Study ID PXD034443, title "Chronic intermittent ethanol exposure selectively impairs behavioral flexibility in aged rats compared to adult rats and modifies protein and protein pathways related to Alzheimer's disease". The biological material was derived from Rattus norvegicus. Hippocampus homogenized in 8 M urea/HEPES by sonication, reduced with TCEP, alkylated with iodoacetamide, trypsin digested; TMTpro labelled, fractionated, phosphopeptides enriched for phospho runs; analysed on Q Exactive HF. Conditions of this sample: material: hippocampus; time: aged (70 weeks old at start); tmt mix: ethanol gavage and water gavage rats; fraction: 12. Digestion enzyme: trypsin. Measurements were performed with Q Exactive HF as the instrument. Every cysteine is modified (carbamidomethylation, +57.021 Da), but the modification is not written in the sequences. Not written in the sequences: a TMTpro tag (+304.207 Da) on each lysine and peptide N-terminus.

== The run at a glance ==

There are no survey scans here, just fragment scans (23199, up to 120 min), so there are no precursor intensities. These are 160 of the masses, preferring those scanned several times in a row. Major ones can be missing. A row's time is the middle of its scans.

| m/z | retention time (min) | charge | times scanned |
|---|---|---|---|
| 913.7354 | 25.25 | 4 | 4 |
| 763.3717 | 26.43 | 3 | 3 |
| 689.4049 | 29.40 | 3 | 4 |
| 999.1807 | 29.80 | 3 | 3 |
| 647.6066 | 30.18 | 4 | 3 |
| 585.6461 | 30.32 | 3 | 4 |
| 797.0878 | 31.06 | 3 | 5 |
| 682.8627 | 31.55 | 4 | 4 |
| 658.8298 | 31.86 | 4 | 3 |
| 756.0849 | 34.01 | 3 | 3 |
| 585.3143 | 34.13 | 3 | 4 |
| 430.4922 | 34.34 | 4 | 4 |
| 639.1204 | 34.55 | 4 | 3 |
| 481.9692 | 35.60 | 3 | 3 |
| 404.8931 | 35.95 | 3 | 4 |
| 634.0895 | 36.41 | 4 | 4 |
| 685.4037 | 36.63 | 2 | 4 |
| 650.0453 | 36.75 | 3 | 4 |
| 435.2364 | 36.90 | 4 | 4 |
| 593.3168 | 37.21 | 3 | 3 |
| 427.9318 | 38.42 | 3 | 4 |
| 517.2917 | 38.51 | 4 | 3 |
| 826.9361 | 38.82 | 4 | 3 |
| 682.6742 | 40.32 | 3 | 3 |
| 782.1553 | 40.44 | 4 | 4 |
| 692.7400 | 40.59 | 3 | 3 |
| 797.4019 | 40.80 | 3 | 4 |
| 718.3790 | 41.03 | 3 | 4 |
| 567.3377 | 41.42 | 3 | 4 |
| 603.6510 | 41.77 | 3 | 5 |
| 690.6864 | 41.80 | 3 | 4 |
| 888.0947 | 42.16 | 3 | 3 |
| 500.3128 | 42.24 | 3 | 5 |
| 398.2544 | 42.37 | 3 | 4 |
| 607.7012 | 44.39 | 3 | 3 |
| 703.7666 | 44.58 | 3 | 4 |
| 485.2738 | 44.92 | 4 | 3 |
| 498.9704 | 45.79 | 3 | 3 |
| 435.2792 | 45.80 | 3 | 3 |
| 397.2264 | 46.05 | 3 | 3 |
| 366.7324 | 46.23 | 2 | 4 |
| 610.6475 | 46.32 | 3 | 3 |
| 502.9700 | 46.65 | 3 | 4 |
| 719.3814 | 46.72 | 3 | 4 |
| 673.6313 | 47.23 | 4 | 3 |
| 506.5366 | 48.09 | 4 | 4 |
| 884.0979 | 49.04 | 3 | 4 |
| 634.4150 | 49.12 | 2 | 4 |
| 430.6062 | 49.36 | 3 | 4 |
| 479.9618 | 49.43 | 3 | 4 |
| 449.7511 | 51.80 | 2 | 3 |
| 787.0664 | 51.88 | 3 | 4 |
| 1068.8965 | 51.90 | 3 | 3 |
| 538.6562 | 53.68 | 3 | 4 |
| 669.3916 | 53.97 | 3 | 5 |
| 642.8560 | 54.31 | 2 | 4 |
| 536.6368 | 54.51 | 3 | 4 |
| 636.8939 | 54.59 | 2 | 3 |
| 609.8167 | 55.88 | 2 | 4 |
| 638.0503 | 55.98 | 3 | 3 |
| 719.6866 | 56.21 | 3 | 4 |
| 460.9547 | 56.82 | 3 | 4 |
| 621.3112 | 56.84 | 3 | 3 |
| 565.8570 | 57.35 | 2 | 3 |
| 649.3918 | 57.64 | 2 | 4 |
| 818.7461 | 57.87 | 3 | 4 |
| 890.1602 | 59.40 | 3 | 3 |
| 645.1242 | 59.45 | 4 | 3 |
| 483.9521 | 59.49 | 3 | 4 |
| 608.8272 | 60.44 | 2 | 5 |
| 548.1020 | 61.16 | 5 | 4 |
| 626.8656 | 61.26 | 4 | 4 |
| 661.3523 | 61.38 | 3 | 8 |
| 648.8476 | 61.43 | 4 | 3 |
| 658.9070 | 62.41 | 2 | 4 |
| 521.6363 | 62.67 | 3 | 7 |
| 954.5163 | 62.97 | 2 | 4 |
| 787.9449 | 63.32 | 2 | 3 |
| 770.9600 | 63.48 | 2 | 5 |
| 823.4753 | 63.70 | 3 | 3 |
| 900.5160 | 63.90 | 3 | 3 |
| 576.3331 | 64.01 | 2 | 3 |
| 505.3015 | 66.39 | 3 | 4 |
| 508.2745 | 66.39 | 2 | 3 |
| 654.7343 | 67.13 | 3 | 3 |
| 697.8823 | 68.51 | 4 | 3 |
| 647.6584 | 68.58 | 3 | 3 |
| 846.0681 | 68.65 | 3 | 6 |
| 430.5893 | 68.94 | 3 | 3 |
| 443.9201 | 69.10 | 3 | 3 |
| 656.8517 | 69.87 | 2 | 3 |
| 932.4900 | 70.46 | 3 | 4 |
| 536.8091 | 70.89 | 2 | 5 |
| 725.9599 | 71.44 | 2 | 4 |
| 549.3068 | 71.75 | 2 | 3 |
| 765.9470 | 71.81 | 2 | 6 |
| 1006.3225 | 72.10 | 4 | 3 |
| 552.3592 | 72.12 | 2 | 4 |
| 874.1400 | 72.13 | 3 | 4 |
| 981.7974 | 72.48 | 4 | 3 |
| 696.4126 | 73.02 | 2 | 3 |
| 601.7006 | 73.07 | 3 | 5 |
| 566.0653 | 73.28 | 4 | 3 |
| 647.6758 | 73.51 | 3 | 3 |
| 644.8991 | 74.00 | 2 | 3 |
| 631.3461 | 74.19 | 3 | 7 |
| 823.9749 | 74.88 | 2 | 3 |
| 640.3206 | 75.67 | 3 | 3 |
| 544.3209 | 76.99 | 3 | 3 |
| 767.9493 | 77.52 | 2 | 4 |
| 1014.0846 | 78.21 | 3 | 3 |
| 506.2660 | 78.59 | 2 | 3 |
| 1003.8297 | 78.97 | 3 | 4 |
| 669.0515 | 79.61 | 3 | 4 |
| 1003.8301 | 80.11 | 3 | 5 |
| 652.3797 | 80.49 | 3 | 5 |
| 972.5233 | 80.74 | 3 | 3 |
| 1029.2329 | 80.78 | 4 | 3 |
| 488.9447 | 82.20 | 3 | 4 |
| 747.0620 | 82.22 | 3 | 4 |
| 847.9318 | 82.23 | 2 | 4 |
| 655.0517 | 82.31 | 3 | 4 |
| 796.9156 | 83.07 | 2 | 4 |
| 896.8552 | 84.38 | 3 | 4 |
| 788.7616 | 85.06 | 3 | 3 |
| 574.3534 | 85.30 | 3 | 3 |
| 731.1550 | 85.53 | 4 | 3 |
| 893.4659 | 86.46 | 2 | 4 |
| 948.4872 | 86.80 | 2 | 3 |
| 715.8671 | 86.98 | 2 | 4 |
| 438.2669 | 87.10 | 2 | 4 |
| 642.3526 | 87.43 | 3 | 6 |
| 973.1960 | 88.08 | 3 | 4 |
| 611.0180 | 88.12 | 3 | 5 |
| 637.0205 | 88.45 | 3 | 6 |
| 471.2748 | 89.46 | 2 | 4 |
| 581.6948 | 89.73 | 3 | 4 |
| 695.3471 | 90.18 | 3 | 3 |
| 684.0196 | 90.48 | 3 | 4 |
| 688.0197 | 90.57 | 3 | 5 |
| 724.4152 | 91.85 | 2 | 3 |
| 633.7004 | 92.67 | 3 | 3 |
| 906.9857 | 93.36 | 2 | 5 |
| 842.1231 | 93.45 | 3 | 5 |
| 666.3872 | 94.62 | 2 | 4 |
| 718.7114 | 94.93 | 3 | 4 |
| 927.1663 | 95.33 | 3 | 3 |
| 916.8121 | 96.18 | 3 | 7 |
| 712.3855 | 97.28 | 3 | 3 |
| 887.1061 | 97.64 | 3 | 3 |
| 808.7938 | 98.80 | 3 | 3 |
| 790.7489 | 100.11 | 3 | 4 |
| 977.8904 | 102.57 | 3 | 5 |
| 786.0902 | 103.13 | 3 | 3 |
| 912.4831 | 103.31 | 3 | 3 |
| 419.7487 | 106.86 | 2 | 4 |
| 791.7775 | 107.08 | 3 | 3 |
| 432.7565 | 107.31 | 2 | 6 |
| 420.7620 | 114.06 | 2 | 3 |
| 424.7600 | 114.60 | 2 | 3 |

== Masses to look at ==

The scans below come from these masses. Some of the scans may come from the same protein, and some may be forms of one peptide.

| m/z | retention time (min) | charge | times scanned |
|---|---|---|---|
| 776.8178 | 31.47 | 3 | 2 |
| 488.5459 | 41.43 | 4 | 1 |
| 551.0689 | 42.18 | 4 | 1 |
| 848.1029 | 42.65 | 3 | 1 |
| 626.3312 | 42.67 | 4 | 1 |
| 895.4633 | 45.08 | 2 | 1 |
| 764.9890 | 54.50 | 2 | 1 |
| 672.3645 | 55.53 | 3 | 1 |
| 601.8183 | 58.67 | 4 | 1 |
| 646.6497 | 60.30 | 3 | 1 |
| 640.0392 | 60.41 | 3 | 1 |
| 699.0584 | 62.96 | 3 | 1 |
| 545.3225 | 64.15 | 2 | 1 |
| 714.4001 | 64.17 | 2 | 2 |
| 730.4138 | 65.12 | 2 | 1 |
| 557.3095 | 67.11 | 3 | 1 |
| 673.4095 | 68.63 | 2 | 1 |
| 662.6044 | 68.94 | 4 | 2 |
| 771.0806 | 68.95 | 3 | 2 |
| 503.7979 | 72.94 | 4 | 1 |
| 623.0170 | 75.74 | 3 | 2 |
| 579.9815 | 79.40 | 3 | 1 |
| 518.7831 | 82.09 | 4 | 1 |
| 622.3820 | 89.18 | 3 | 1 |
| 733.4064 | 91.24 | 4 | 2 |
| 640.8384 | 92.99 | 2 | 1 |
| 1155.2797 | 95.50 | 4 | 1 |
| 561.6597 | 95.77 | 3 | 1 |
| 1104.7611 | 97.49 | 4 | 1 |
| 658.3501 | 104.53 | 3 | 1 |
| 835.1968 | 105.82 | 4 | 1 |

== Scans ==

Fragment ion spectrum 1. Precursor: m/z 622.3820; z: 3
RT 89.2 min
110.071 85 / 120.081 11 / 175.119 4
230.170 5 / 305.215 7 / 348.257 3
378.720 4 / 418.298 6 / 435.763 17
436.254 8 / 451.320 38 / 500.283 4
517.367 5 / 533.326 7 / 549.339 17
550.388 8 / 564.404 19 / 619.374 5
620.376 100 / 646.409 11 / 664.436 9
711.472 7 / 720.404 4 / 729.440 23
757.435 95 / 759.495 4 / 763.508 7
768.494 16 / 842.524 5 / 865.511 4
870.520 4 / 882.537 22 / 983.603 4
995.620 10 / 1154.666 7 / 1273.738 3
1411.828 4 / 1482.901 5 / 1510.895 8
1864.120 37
Candidates, best first:
#1 MLAHLINGFIK [confident]
Peak assignments: 620.376 b3 | 757.435 b4 | 110.071 imm H | 451.320 y1 | 729.440 a4 | 882.537 y5 | 564.404 y2 | 549.339 b2 | 435.763 b5^2 | 768.494 y4 | 120.081 imm F | 995.620 y6 | 436.254 b1 | 305.215 intact tag | 1154.666 b8 | 711.472 y3 | 842.524 a5 | 983.603 b6 | 865.511 y5-NH3 | 870.520 b5

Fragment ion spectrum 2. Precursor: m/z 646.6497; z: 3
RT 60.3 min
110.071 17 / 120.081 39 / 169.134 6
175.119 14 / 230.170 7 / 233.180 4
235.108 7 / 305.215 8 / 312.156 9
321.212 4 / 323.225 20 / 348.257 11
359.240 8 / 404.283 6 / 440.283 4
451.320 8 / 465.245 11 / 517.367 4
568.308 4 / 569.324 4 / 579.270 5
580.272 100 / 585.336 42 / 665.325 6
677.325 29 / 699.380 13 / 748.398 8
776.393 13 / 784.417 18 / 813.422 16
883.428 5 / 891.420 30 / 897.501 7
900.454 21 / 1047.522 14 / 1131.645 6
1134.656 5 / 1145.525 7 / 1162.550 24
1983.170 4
Candidates, best first:
#1 CDPVDFSNNPEALR [confident]
Peak assignments: 580.272 b2 | 585.336 y5 | 120.081 imm F | 891.420 b5 | 677.325 b3 | 1162.550 y10 | 900.454 y8 | 813.422 y7 | 175.119 y1 | 1047.522 y9 | 776.393 b4 | 699.380 y6 | 465.245 b1 | 312.156 int. DPV | 305.215 intact tag | 359.240 y3 | 748.398 a4 | 235.108 int. FS | 1145.525 y10-NH3 | 883.428 y8-NH3 | 568.308 y5-NH3

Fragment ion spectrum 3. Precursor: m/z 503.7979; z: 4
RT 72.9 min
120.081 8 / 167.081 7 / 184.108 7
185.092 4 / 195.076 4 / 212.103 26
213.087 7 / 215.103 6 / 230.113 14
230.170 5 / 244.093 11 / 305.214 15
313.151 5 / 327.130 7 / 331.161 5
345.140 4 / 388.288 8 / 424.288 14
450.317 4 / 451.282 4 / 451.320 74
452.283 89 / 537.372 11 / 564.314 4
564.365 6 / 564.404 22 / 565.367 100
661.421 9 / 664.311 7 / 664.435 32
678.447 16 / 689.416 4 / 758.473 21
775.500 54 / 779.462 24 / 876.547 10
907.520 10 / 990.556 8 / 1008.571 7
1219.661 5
Candidates, best first:
#1 FIVDQTQTPNLK [confident]
Peak assignments: 565.367 b2 | 452.283 b1 | 451.320 y1 | 775.500 y4 | 664.435 b3 | 212.103 int. PN | 779.462 b4 | 564.404 y2 | 758.473 y4-NH3 | 678.447 y3 | 305.214 intact tag | 230.113 int. QT | 424.288 a1 | 244.093 int. DQ | 537.372 a2 | 876.547 y5 | 907.520 b5 | 661.421 y3-NH3 | 990.556 b6-H2O | 120.081 imm F | 184.108 int. PN-CO | 1008.571 b6 | 327.130 int. DQT-H2O | 215.103 int. VD | 331.161 int. TQT | 1219.661 b8-H2O | 313.151 int. TPN | 345.140 int. DQT

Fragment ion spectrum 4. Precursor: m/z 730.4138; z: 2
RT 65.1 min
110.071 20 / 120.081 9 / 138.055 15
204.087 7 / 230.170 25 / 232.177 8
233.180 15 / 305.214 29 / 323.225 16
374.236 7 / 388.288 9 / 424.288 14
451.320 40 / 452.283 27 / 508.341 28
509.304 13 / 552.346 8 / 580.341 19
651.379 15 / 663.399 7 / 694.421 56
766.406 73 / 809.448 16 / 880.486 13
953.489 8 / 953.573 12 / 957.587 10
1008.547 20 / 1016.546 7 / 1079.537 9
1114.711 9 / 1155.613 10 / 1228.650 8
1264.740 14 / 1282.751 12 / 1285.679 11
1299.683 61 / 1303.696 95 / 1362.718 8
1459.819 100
Candidates, best first:
#1 FGAADWGK [confident]
Peak assignments: 1459.819 precursor | 766.406 b5 | 694.421 y3 | 451.320 y1 | 305.214 intact tag | 508.341 y2 | 452.283 b1 | 1008.547 y7 | 580.341 b3 | 809.448 y4 | 651.379 b4 | 424.288 a1 | 509.304 b2 | 880.486 y5 | 120.081 imm F | 552.346 a3

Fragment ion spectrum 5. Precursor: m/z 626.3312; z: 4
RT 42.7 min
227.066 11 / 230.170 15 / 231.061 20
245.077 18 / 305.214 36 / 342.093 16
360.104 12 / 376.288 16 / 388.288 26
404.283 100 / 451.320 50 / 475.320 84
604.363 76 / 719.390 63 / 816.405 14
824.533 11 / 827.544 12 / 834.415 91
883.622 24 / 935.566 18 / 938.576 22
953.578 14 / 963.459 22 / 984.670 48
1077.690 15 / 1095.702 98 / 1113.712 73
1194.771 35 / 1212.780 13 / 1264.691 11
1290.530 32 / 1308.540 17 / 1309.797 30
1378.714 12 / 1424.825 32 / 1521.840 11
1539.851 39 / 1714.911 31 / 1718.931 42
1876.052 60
Candidates, best first:
#1 VAEDDEDDDVE[-18.0106]TKK [possible]
#2 VAEDDEDDD[-18.0106]VETKK [unlikely]
#3 VAEDDEDD[-18.0106]DVETKK [unlikely]
Positional isomers that this scan does not fully resolve.
Peak assignments, taking the likeliest candidate: 404.283 b1 | 1095.702 y4 | 834.415 b5 | 475.320 b2 | 604.363 b3 | 719.390 b4 | 451.320 y1 | 984.670 y3 | 1539.851 y8 | 305.214 intact tag | 1194.771 y5 | 1424.825 y7 | 1290.530 b9-H2O | 1309.797 y6 | 883.622 y2 | 963.459 b6 | 231.061 int. DD | 245.077 int. ED | 1308.540 b9 | 342.093 int. EDD-H2O | 376.288 a1 | 1077.690 y4-H2O | 816.405 b5-H2O | 360.104 int. EDD | 1521.840 y8-H2O | 227.066 int. ED-H2O

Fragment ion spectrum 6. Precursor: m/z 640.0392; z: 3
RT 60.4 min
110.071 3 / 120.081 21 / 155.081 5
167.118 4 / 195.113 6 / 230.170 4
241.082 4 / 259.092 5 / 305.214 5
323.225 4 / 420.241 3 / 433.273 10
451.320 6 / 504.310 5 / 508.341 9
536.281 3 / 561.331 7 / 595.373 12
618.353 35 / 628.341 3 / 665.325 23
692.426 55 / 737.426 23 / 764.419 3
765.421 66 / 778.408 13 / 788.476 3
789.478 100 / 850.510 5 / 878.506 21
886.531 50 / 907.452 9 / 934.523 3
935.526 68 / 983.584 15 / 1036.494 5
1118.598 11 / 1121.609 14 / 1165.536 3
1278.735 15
Candidates, best first:
#1 QAGGFLGPPPPSGK [confident]
Peak assignments: 789.478 y5 | 935.526 b7 | 765.421 b5 | 692.426 y4 | 886.531 y6 | 618.353 b4 | 737.426 a5 | 120.081 imm F | 878.506 b6 | 983.584 y7 | 595.373 y3 | 433.273 b1 | 508.341 y2 | 561.331 b3 | 451.320 y1 | 195.113 int. PP | 155.081 int. GP | 305.214 intact tag | 850.510 a6 | 504.310 b2 | 167.118 int. PP-CO

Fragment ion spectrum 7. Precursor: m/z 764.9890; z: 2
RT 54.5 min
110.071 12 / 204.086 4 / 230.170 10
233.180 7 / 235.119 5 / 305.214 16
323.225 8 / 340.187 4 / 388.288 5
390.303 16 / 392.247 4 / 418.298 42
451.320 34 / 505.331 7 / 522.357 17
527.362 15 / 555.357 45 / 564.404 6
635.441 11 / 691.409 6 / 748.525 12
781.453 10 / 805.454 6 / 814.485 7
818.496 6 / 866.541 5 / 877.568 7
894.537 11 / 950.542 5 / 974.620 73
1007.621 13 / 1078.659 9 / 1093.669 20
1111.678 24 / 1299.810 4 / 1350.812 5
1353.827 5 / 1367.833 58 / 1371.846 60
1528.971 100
Candidates, best first:
#1 IHPELLAK [confident]
Peak assignments: 1528.971 precursor | 974.620 y6 | 555.357 b2 | 418.298 b1 | 451.320 y1 | 1111.678 y7 | 1093.669 y7-H2O | 522.357 y2 | 305.214 intact tag | 390.303 a1 | 527.362 a2 | 1007.621 b6 | 748.525 y4 | 110.071 imm H | 635.441 y3 | 894.537 b5 | 781.453 b4 | 1078.659 b7 | 877.568 y5 | 505.331 y2-NH3 | 235.119 int. HP | 866.541 a5 | 340.187 int. PEL

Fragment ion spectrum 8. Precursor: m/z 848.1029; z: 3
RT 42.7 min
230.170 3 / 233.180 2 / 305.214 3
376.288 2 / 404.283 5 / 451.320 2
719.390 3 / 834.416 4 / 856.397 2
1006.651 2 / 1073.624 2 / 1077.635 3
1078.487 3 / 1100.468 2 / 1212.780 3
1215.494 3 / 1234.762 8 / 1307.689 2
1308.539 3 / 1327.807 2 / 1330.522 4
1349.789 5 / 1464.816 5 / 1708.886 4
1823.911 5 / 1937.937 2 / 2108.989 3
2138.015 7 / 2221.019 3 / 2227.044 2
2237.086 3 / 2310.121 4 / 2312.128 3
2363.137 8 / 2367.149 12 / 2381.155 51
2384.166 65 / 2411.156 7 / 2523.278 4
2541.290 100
Candidates, best first:
#1 VAEDDEDDDVETKK plus a sodium ion in place of a proton (+21.982 Da), site not determined [possible]
Peak assignments: 404.283 b1 | 1464.816 y7 | 1823.911 y10 | 1708.886 y9 | 1330.522 b9 | 834.416 b5 | 1212.780 y5 | 305.214 intact tag | 719.390 b4 | 1078.487 b7 | 1215.494 b8 | 376.288 a1 | 1327.807 y6 | 451.320 y1

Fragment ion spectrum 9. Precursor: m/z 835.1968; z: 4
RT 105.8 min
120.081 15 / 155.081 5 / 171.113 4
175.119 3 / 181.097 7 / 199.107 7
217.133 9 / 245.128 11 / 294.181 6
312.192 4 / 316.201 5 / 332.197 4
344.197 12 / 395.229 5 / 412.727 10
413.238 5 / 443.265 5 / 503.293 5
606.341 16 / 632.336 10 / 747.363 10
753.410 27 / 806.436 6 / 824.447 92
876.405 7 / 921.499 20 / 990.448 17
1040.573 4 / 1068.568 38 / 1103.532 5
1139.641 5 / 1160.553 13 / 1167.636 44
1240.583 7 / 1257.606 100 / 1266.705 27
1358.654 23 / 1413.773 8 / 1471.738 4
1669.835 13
Candidates, best first:
#1 TAEFAPFVVFIAAPTITPGLNEDESLQR [confident]
Peak assignments: 1257.606 y11 | 824.447 b5 | 1167.636 b8 | 1068.568 b7 | 753.410 b4 | 1266.705 b9 | 1358.654 y12 | 921.499 b6 | 990.448 y8 | 606.341 b3 | 120.081 imm F | 1160.553 y10 | 1669.835 y15 | 344.197 int. PFV | 245.128 int. PF | 747.363 y6 | 632.336 y5 | 217.133 int. PF-CO | 1413.773 b10 | 876.405 y7 | 199.107 int. PT | 1240.583 y11-NH3 | 181.097 int. PT-H2O | 806.436 b5-H2O | 294.181 int. PTI-H2O | 503.293 y4 | 413.238 int. PTIT | 155.081 int. PG | 1103.532 y9 | 443.265 int. PFVV | 1139.641 a8 | 332.197 int. FIA | 1040.573 a7 | 171.113 int. GL | 312.192 int. PTI | 1471.738 y13 | 175.119 y1

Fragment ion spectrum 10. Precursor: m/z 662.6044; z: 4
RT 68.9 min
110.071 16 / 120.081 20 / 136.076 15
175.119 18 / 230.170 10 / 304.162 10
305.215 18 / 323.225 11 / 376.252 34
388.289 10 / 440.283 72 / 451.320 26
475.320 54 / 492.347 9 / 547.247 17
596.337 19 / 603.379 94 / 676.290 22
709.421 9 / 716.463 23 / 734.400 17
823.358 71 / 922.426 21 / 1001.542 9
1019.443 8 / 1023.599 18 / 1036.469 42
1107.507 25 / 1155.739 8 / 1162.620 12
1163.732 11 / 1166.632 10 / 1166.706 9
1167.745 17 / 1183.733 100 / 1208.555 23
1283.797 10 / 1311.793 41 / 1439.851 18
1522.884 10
Candidates, best first: no reliable match

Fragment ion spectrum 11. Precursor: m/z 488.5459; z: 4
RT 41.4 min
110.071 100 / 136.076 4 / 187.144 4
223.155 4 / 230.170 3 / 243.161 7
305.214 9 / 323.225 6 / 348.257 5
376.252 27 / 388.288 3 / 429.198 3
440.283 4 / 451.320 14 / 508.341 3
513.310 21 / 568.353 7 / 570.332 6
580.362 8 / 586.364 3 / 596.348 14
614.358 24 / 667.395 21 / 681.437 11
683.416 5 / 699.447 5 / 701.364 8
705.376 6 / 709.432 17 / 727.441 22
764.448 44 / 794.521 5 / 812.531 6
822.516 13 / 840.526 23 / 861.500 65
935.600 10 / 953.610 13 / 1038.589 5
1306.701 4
Candidates, best first:
#1 AHTLILHPPSEK [confident]
Peak assignments: 110.071 imm H | 861.500 y5 | 764.448 y4 | 376.252 b1 | 614.358 b3 | 840.526 b5 | 727.441 b4 | 667.395 y3 | 513.310 b2 | 709.432 b4-H2O | 451.320 y1 | 596.348 b3-H2O | 822.516 b5-H2O | 953.610 b6 | 935.600 b6-H2O | 305.214 intact tag | 580.362 y2 | 812.531 a5 | 348.257 a1 | 699.447 a4 | 586.364 a3

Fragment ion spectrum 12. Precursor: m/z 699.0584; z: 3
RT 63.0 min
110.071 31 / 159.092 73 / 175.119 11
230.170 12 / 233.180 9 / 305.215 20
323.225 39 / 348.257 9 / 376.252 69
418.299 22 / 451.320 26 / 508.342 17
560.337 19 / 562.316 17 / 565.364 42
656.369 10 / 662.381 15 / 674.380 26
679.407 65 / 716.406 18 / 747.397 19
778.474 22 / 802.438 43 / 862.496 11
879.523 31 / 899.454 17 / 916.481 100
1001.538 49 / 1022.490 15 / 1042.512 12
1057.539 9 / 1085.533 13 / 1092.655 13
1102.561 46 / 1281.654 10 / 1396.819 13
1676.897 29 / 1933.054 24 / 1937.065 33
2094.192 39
Candidates, best first:
#1 APSNQNWLTVNGGK selected as M+1 [confident]
Peak assignments: 916.481 b6 | 159.092 imm W | 376.252 b1 | 679.407 y4 | 1102.561 b7 | 802.438 b5 | 565.364 y3 | 879.523 y6 | 451.320 y1 | 674.380 b4 | 778.474 y5 | 305.215 intact tag | 560.337 b3 | 899.454 b6-NH3 | 508.342 y2 | 662.381 y4-NH3 | 1085.533 b7-NH3 | 862.496 y6-NH3 | 656.369 b4-H2O | 348.257 a1

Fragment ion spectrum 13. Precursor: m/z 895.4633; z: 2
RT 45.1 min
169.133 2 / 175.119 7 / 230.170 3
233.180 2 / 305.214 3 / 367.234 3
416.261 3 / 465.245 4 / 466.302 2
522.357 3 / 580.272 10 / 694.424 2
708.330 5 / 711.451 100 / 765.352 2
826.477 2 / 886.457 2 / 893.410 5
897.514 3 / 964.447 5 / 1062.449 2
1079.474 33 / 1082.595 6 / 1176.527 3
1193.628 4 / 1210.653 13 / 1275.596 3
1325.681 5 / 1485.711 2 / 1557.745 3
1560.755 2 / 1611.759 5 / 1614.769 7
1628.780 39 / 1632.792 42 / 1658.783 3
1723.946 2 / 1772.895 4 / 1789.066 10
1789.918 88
Candidates, best first:
#1 CDQGQADPVVAVAR [confident]
Peak assignments: 711.451 y7 | 1789.918 precursor | 1079.474 b7 | 1210.653 y12 | 580.272 b2 | 175.119 y1 | 1082.595 y11 | 893.410 b5 | 1325.681 y13 | 708.330 b3 | 964.447 b6 | 1193.628 y12-NH3 | 465.245 b1 | 1176.527 b8 | 416.261 y4 | 897.514 y9 | 367.234 int. PVVA | 305.214 intact tag | 1275.596 b9 | 826.477 y8 | 765.352 b4 | 694.424 y7-NH3 | 1062.449 b7-NH3 | 886.457 precursor-H2O^2 | 466.302 int. PVVAV

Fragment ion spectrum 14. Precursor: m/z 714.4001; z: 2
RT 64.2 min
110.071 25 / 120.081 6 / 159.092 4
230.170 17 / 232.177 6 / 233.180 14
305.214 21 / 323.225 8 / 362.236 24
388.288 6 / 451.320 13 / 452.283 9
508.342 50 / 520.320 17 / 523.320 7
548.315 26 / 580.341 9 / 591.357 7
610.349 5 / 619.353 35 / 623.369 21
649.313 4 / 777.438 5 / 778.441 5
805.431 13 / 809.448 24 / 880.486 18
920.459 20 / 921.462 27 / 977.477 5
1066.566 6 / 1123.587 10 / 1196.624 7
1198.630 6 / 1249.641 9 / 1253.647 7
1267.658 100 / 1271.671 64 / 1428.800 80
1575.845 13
Candidates, best first:
#1 GWAWDGK [confident]
Peak assignments: 508.342 y2 | 619.353 b3 | 548.315 b2 | 809.448 y4 | 362.236 b1 | 623.369 y3 | 305.214 intact tag | 920.459 b5 | 880.486 y5 | 520.320 a2 | 805.431 b4 | 451.320 y1 | 591.357 a3 | 1066.566 y6 | 977.477 b6 | 777.438 a4 | 159.092 imm W

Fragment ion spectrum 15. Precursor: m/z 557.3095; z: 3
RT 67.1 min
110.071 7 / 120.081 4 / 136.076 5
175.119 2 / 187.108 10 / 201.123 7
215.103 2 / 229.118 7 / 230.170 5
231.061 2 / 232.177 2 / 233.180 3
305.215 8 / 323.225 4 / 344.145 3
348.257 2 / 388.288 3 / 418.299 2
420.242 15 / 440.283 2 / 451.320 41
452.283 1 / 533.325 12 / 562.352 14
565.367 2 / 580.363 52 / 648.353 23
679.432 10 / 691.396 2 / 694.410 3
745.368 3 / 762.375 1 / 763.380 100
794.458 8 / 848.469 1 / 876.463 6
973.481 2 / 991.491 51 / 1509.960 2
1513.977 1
Candidates, best first:
#1 DLDDLDVEK [confident]
Peak assignments: 763.380 b4 | 580.363 y2 | 991.491 b6 | 451.320 y1 | 648.353 b3 | 420.242 b1 | 562.352 y2-H2O | 533.325 b2 | 679.432 y3 | 187.108 int. DV-CO | 794.458 y4 | 305.215 intact tag | 229.118 int. LD | 201.123 int. LD-CO | 876.463 b5 | 745.368 b4-H2O | 344.145 int. LDD | 973.481 b6-H2O | 231.061 int. DD | 215.103 int. DV | 848.469 a5

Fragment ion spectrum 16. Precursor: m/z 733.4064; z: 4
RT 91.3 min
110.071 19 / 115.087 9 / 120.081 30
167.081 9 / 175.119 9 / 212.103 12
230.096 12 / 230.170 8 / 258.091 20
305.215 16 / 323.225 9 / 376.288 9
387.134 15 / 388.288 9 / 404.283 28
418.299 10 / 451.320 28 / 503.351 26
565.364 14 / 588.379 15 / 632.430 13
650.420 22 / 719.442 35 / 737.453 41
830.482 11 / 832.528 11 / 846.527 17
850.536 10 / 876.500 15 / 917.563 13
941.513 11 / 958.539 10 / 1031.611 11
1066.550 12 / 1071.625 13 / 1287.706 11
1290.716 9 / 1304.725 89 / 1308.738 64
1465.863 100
Candidates, best first:
#1 VVFSIPCEPNLDALIQNQHK [confident]
Peak assignments: 737.453 b4 | 719.442 b4-H2O | 120.081 imm F | 451.320 y1 | 404.283 b1 | 503.351 b2 | 650.420 b3 | 258.091 int. PC | 110.071 imm H | 305.215 intact tag | 387.134 int. PCE | 588.379 y2 | 1071.625 y6 | 212.103 int. PN | 230.096 int. PC-CO | 830.482 y4 | 832.528 b5-H2O | 941.513 y5-NH3 | 958.539 y5 | 850.536 b5 | 376.288 a1

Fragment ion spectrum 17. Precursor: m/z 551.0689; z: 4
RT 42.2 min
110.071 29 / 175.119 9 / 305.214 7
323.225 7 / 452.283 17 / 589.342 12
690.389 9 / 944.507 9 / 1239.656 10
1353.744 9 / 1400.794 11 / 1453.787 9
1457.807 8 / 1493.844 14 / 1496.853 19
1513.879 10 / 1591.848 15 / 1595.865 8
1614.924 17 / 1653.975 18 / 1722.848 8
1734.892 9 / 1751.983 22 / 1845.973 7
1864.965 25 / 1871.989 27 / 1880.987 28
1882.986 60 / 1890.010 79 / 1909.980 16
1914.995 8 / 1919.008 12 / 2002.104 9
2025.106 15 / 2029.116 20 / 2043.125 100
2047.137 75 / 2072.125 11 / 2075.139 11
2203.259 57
Candidates, best first: unidentified

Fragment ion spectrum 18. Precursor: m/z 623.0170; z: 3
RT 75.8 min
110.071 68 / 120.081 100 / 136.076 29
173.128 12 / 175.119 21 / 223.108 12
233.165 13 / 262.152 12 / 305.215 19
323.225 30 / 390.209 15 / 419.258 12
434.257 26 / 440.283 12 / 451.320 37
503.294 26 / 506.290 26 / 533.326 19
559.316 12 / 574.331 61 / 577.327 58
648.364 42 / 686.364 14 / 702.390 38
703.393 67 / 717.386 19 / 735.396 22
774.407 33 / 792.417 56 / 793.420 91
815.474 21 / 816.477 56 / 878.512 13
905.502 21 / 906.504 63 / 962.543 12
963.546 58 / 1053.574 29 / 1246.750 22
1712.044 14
Candidates, best first:
#1 NSAASGLFIQAIQSR [confident]
Peak assignments: 120.081 imm F | 574.331 y5 | 577.327 b3 | 792.417 b6 | 648.364 b4 | 702.390 y6 | 774.407 b6-H2O | 503.294 y4 | 506.290 b2 | 735.396 b5 | 905.502 b7 | 815.474 y7 | 175.119 y1 | 305.215 intact tag | 717.386 b5-H2O | 390.209 y3 | 559.316 b3-H2O | 962.543 y8 | 419.258 b1 | 262.152 y2

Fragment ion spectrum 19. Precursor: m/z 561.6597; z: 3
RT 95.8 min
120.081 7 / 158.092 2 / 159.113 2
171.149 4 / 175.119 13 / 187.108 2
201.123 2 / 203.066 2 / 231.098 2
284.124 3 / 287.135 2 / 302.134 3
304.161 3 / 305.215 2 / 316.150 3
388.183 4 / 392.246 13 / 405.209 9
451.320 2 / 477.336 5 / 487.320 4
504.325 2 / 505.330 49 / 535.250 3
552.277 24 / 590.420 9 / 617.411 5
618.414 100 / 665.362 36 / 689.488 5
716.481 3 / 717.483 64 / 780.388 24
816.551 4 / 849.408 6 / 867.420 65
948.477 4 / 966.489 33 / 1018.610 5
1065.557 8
Candidates, best first:
#1 SLLVVSDLFTER [confident]
Peak assignments: 618.414 b3 | 867.420 y7 | 717.483 b4 | 505.330 b2 | 665.362 y5 | 966.489 y8 | 552.277 y4 | 780.388 y6 | 175.119 y1 | 392.246 b1 | 590.420 a3 | 405.209 y3 | 1065.557 y9 | 120.081 imm F | 849.408 y7-H2O | 477.336 a2 | 1018.610 b7 | 689.488 a4 | 948.477 y8-H2O | 388.183 y3-NH3 | 487.320 b2-H2O | 816.551 b5 | 316.150 int. SDL | 284.124 int. VSD-H2O | 302.134 int. VSD | 535.250 y4-NH3 | 304.161 y2 | 231.098 int. TE | 187.108 int. VS | 287.135 y2-NH3 | 159.113 int. VS-CO | 305.215 intact tag | 158.092 y1-NH3 | 203.066 int. SD

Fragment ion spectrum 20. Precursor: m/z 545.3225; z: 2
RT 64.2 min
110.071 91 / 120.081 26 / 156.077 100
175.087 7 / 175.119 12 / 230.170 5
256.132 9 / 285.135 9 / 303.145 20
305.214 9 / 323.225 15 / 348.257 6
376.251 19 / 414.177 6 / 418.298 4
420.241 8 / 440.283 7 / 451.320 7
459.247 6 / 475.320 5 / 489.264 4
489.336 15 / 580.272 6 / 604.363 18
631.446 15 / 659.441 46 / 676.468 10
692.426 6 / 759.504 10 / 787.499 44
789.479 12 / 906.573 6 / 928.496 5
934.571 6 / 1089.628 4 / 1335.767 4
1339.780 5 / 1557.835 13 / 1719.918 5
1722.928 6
Candidates, best first:
#1 ALGLQFH [confident]
Peak assignments: 156.077 y1 | 110.071 imm H | 659.441 b4 | 787.499 b5 | 120.081 imm F | 303.145 y2 | 376.251 b1 | 489.336 b2 | 631.446 a4 | 759.504 a5 | 285.135 y2-H2O | 305.214 intact tag | 934.571 b6 | 414.177 y3-NH3 | 906.573 a6 | 348.257 a1

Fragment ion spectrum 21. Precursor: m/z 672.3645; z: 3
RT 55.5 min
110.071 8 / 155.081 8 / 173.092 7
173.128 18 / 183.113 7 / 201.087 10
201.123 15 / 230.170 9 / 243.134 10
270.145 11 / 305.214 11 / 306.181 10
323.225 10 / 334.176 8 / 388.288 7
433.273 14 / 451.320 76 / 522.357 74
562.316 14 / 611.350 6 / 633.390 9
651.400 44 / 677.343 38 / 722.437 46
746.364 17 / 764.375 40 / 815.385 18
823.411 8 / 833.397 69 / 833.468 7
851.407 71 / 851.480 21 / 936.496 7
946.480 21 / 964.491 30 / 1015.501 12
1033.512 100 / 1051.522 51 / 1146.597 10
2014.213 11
Candidates, best first:
#1 QEDSSLSLEAEAK [confident]
Peak assignments: 1033.512 b7-H2O | 451.320 y1 | 522.357 y2 | 851.407 b5 | 833.397 b5-H2O | 1051.522 b7 | 722.437 y4 | 651.400 y3 | 764.375 b4 | 677.343 b3 | 964.491 b6 | 946.480 b6-H2O | 851.480 y5 | 173.128 int. SL-CO | 746.364 b4-H2O | 201.123 int. SL | 433.273 b1 | 562.316 b2 | 305.214 intact tag | 243.134 int. LE | 1146.597 b8-H2O | 201.087 int. EA | 633.390 y3-H2O | 823.411 a5 | 173.092 int. EA-CO | 833.468 y5-H2O | 936.496 a6 | 183.113 int. SL-H2O

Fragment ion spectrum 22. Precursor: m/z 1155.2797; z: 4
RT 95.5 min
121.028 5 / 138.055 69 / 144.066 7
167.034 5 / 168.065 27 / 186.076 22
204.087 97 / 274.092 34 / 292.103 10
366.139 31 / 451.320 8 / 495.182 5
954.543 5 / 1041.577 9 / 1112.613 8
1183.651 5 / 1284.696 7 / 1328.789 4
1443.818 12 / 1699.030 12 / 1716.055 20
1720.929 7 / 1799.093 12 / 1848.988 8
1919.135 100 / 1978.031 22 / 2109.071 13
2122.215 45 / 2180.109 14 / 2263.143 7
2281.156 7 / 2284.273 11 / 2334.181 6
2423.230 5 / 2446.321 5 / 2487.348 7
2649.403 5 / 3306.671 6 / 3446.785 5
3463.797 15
Candidates, best first: unassigned

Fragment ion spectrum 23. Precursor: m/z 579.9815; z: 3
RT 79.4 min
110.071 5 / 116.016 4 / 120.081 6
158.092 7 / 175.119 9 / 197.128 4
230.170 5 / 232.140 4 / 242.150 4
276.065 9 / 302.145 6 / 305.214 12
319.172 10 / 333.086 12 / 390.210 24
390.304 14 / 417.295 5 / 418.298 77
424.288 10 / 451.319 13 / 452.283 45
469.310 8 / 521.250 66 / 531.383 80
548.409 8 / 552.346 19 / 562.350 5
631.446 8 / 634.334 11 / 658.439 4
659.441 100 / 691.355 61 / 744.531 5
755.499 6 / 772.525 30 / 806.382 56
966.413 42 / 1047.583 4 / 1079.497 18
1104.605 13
Candidates, best first:
#1 IIQLCDGIMASGR [confident]
Peak assignments: 659.441 b3 | 531.383 b2 | 418.298 b1 | 521.250 y5 | 691.355 y7 | 806.382 y8 | 966.413 y9 | 772.525 b4 | 390.210 y4 | 1079.497 y10 | 390.304 a1 | 1104.605 b7 | 305.214 intact tag | 333.086 int. CDG | 634.334 y6 | 319.172 y3 | 175.119 y1 | 276.065 int. CD | 631.446 a3 | 158.092 y1-NH3 | 302.145 y3-NH3 | 755.499 b4-NH3 | 744.531 a4 | 232.140 y2 | 242.150 int. IQ | 1047.583 b6

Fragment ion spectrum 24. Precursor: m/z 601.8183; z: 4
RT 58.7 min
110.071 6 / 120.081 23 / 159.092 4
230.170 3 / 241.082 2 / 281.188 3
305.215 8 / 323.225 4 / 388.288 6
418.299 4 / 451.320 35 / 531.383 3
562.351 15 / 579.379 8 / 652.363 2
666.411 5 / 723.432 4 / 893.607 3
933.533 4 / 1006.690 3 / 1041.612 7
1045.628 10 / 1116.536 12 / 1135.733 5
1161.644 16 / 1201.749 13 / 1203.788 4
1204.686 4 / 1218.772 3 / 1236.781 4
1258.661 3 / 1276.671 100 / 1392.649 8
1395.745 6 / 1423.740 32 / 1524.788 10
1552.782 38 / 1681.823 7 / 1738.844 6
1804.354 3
Candidates, best first:
#1 TRLEELDDFEEGSQK [confident]
Peak assignments: 1276.671 b8 | 1552.782 b10 | 451.320 y1 | 1423.740 b9 | 120.081 imm F | 1161.644 b7 | 562.351 y2-NH3 | 1524.788 a10 | 305.215 intact tag | 579.379 y2 | 1681.823 b11 | 1395.745 a9 | 1738.844 b12 | 666.411 y3 | 723.432 y4 | 933.533 b5 | 1258.661 b8-H2O

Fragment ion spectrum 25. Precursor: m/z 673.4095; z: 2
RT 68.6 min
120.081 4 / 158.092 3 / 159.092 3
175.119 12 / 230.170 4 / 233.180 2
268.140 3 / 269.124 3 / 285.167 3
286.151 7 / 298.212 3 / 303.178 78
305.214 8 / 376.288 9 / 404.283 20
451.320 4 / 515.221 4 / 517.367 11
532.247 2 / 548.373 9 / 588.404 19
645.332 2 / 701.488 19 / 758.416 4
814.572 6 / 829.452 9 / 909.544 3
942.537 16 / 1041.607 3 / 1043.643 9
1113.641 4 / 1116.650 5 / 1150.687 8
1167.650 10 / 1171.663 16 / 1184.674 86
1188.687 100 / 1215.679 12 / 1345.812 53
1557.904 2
Candidates, best first:
#1 VIALINDQR [confident]
Peak assignments: 303.178 y2 | 1345.812 precursor | 404.283 b1 | 701.488 b4 | 588.404 b3 | 942.537 y8 | 175.119 y1 | 517.367 b2 | 1043.643 b7 | 829.452 y7 | 376.288 a1 | 305.214 intact tag | 286.151 y2-NH3 | 814.572 b5 | 515.221 y4-NH3 | 758.416 y6 | 285.167 y2-H2O | 298.212 int. IAL | 158.092 y1-NH3 | 645.332 y5 | 532.247 y4

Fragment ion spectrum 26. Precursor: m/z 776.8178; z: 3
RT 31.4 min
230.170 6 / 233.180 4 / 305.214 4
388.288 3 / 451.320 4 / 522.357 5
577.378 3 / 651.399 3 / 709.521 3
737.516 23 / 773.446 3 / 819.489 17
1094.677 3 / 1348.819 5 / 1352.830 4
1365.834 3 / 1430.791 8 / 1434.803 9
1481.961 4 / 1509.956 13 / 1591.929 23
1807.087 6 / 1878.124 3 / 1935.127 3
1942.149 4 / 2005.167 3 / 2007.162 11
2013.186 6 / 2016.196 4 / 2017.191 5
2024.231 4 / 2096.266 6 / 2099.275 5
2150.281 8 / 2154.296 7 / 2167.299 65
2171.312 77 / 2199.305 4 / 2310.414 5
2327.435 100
Candidates, best first:
#1 KPENKPAEAK [confident]
Peak assignments: 1591.929 y9 | 737.516 b1 | 819.489 y5 | 1509.956 b5 | 1807.087 b8 | 522.357 y2 | 1348.819 y7-NH3 | 305.214 intact tag | 1481.961 a5 | 451.320 y1 | 1365.834 y7 | 1878.124 b9 | 773.446 int. PENK | 709.521 a1 | 651.399 y3

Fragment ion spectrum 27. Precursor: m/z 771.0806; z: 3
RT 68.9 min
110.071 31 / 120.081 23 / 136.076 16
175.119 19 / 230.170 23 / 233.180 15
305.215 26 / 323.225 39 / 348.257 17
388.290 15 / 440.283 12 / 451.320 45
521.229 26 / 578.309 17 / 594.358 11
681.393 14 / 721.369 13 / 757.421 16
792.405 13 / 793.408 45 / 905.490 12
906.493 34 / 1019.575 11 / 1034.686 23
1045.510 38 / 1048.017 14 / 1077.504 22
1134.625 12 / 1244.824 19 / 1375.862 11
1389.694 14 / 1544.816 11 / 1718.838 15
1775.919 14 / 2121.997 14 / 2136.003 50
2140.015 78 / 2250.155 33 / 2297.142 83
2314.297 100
Candidates, best first:
#1 EGETAILGGIEEQNDK [probable]
Peak assignments: 451.320 y1 | 305.215 intact tag | 1389.694 y10-NH3 | 792.405 b5 | 721.369 b4 | 905.490 b6

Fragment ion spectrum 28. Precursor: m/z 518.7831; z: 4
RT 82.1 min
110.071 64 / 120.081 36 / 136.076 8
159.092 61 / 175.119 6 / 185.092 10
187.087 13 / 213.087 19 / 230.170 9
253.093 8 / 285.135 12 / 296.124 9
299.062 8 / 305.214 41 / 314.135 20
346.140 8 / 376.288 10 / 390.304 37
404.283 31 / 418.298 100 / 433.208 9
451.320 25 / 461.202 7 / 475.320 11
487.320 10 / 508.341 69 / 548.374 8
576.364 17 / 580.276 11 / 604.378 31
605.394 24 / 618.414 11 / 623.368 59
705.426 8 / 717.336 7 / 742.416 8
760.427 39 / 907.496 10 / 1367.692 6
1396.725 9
Candidates, best first:
#1 IWTPDTFFHN[+0.9840]GK [confident]
Peak assignments: 418.298 b1 | 508.341 y2 | 110.071 imm H | 159.092 imm W | 623.368 y3 | 305.214 intact tag | 760.427 y4 | 390.304 a1 | 120.081 imm F | 604.378 b2 | 451.320 y1 | 314.135 int. TPD | 213.087 int. PD | 285.135 int. FH | 185.092 int. PD-CO | 907.496 y5 | 296.124 int. TPD-H2O | 742.416 y4-H2O | 705.426 b3 | 253.093 int. HN[+0.9840] | 461.202 int. PDTF | 1367.692 y9

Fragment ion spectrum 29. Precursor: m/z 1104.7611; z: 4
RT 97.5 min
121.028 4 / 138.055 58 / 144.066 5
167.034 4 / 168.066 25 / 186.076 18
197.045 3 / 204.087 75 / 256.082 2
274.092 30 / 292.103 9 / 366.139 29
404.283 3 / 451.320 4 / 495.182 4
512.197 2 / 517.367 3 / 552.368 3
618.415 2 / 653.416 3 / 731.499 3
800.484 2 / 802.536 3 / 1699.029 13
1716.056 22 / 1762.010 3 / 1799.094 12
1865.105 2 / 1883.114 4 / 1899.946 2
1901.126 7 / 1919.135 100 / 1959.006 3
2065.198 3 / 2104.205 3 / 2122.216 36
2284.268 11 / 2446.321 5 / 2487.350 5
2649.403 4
Candidates, best first:
#1 VLTLANFTTK plus an N-glycan near 2700 Da; its composition is open [probable]
Peak assignments: 1919.135 Y1 | 204.087 ox HexNAc | 138.055 ox HexNAc fragment | 2122.216 Y2 | 274.092 ox NeuAc-H2O | 366.139 ox HexHexNAc | 168.066 ox HexNAc-2H2O | 1716.056 Y0 | 186.076 ox HexNAc-H2O | 2284.268 Y3 | 292.103 ox NeuAc | 144.066 ox HexNAc fragment | 2446.321 Y4 | 451.320 y1 | 404.283 b1 | 653.416 y3 | 552.368 y2 | 802.536 b5 | 731.499 b4 | 2065.198 Y1+Fuc | 517.367 b2 | 512.197 ox HexHexNAcFuc | 618.415 b3 | 800.484 y4

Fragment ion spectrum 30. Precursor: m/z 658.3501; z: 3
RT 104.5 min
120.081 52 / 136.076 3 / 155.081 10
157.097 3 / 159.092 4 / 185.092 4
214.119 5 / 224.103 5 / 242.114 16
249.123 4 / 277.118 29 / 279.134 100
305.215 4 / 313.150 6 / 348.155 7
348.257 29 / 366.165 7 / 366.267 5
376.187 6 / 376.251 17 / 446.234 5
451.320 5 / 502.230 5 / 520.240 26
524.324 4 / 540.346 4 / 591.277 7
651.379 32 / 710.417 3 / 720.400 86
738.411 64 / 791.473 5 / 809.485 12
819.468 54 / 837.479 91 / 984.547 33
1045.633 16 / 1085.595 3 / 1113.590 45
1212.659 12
Candidates, best first:
#1 AFQSVFEVVAAPGSPY [confident]
Peak assignments: 279.134 y2 | 837.479 b5 | 720.400 b4-H2O | 738.411 b4 | 819.468 b5-H2O | 120.081 imm F | 1113.590 b7 | 984.547 b6 | 651.379 b3 | 277.118 int. FE | 348.257 a1 | 520.240 y5 | 376.251 b1 | 242.114 int. PGS | 1212.659 b8 | 809.485 a5 | 155.081 int. PG | 348.155 y3-H2O | 366.165 y3 | 591.277 y6 | 376.187 int. VFE | 313.150 int. APGS | 224.103 int. PGS-H2O | 502.230 y5-H2O | 185.092 int. SP | 249.123 int. FE-CO | 305.215 intact tag | 157.097 int. SP-CO | 136.076 imm Y | 710.417 a4 | 1085.595 a7

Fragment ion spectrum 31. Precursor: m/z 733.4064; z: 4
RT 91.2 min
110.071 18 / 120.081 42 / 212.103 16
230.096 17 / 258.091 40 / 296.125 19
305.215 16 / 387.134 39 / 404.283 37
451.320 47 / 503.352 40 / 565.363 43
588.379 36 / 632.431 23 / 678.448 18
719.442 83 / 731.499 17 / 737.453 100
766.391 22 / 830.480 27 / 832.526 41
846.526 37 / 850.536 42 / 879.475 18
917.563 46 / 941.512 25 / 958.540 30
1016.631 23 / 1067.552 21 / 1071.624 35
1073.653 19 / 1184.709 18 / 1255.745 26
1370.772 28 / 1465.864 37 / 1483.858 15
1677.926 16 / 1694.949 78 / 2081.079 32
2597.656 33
The same precursor as scan 16 and at about the same time. Shared peaks include scan 16's b2, b4, b5, y1, y2, y4, y5 and y6.
Candidates, best first:
#1 VVFSIPCEPNLDALIQNQHK [confident]
Peak assignments: 737.453 b4 | 719.442 b4-H2O | 1694.949 y12 | 451.320 y1 | 120.081 imm F | 850.536 b5 | 832.526 b5-H2O | 503.352 b2 | 258.091 int. PC | 387.134 int. PCE | 404.283 b1 | 588.379 y2 | 1071.624 y6 | 2081.079 y15 | 958.540 y5 | 1370.772 y9 | 830.480 y4 | 1255.745 y8 | 941.512 y5-NH3 | 1184.709 y7 | 110.071 imm H | 230.096 int. PC-CO | 1677.926 y12-NH3 | 212.103 int. PN | 305.215 intact tag | 1483.858 y10
Apparently also in the isolation window: LTIVDAVGFGDQINK, charge 3, m/z 733.43; its peaks: 565.363 y2 | 632.431 b3 | 678.448 y3 | 731.499 b4 | 846.526 b5 | 917.563 b6 | 1016.631 b7 | 1073.653 b8

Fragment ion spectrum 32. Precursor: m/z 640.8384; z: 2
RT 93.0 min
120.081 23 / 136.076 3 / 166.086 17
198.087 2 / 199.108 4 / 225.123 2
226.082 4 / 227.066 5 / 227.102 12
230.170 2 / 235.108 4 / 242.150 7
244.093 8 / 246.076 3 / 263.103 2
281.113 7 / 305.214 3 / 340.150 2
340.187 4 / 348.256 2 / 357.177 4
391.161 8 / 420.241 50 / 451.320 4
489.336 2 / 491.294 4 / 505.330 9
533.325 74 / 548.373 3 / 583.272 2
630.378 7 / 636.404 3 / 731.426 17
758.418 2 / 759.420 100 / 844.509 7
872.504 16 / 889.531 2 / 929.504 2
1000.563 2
Candidates, best first:
#1 DIPELQDF [confident]
Peak assignments: 759.420 b4 | 533.325 b2 | 420.241 b1 | 120.081 imm F | 166.086 y1 | 731.426 a4 | 872.504 b5 | 227.102 int. PE | 505.330 a2 | 244.093 int. QD | 391.161 y3-H2O | 630.378 b3 | 281.113 y2 | 844.509 a5 | 242.150 int. LQ | 357.177 int. LQD | 340.187 int. IPE | 199.108 int. PE-CO | 305.214 intact tag | 583.272 int. PELQD | 1000.563 b6 | 263.103 y2-H2O

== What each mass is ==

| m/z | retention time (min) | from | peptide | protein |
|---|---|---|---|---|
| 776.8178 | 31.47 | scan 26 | KPENKPAEAK | Gabra2 |
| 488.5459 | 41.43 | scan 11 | AHTLILHPPSEK | Atp13a1 |
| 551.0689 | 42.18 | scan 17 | unknown | - |
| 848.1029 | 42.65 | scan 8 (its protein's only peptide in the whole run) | VAEDDEDDDVETKK, carrying a sodium ion in place of a proton (+21.982 Da) at an undetermined site (only a guess) | Ptma, if the peptide is right (rests on one peptide) |
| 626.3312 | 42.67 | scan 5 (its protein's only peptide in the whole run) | VAEDDEDDDVE[-18.0106]TKK (site uncertain) | Ptma (rests on one peptide) |
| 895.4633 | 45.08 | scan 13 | CDQGQADPVVAVAR | a variant or close relative of Htt |
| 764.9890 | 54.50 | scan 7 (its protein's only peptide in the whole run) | IHPELLAK | Macroh2a1 (rests on one peptide) |
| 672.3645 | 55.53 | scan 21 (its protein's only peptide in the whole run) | QEDSSLSLEAEAK | Ubp1 (rests on one peptide) |
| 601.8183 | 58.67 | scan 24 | TRLEELDDFEEGSQK | Vps35l |
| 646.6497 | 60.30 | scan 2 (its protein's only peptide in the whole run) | CDPVDFSNNPEALR | Elovl1 (rests on one peptide) |
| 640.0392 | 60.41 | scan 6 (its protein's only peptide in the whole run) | QAGGFLGPPPPSGK | Tmco1 (rests on one peptide) |
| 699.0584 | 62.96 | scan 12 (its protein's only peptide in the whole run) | APSNQNWLTVNGGK selected as M+1 | Reln (rests on one peptide) |
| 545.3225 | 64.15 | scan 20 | ALGLQFH | Timm44 |
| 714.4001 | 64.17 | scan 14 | GWAWDGK | Gabra2 (or a close relative) |
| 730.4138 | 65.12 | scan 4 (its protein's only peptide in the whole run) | FGAADWGK | Tspan8 (rests on one peptide) |
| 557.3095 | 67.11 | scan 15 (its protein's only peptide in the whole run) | DLDDLDVEK | Kcnh1 (rests on one peptide) |
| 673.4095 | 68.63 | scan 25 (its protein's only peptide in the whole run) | VIALINDQR | Aplp1 (rests on one peptide) |
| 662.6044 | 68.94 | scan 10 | unknown | - |
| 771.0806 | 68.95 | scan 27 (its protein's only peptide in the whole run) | EGETAILGGIEEQNDK | Crlf3 (rests on one peptide) |
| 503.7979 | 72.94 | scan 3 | FIVDQTQTPNLK | Clasp1 |
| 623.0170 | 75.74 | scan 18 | NSAASGLFIQAIQSR | Htt |
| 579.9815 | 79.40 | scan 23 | IIQLCDGIMASGR | Htt |
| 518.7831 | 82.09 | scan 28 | IWTPDTFFHN[+0.9840]GK | Gabra2 (or a close relative) |
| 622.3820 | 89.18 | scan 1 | MLAHLINGFIK | Vps35l |
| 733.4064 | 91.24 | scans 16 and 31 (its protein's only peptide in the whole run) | VVFSIPCEPNLDALIQNQHK | Xrn1 (rests on one peptide) |
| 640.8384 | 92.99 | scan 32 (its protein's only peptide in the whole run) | DIPELQDF | Aacs (rests on one peptide) |
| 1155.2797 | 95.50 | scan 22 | unknown | - |
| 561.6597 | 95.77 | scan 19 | SLLVVSDLFTER | a variant or close relative of Htt |
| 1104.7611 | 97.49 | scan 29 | VLTLANFTTK carrying about 2700 Da of N-glycan of unsettled composition | Thy1 |
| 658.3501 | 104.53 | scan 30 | AFQSVFEVVAAPGSPY | Htt |
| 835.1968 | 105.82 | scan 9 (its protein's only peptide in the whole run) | TAEFAPFVVFIAAPTITPGLNEDESLQR | Cask (rests on one peptide) |

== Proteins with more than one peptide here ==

- Scans 1 and 24: 2 peptides of VPS35 endosomal protein-sorting factor-like (Vps35l, Q5XI83). These scans cover residues 160-174 and 605-615 of its 936 residues.
- Scans 13, 18, 19, 23 and 30: 5 peptides of Huntingtin (Htt, P51111) or of its close relatives.
- Scans 14, 26 and 28: 3 peptides of Gamma-aminobutyric acid receptor subunit alpha-2 (Gabra2, P23576). These scans cover residues 121-132, 341-347 and 399-408 of its 451 residues. 2 of the peptides could also come from a close relative.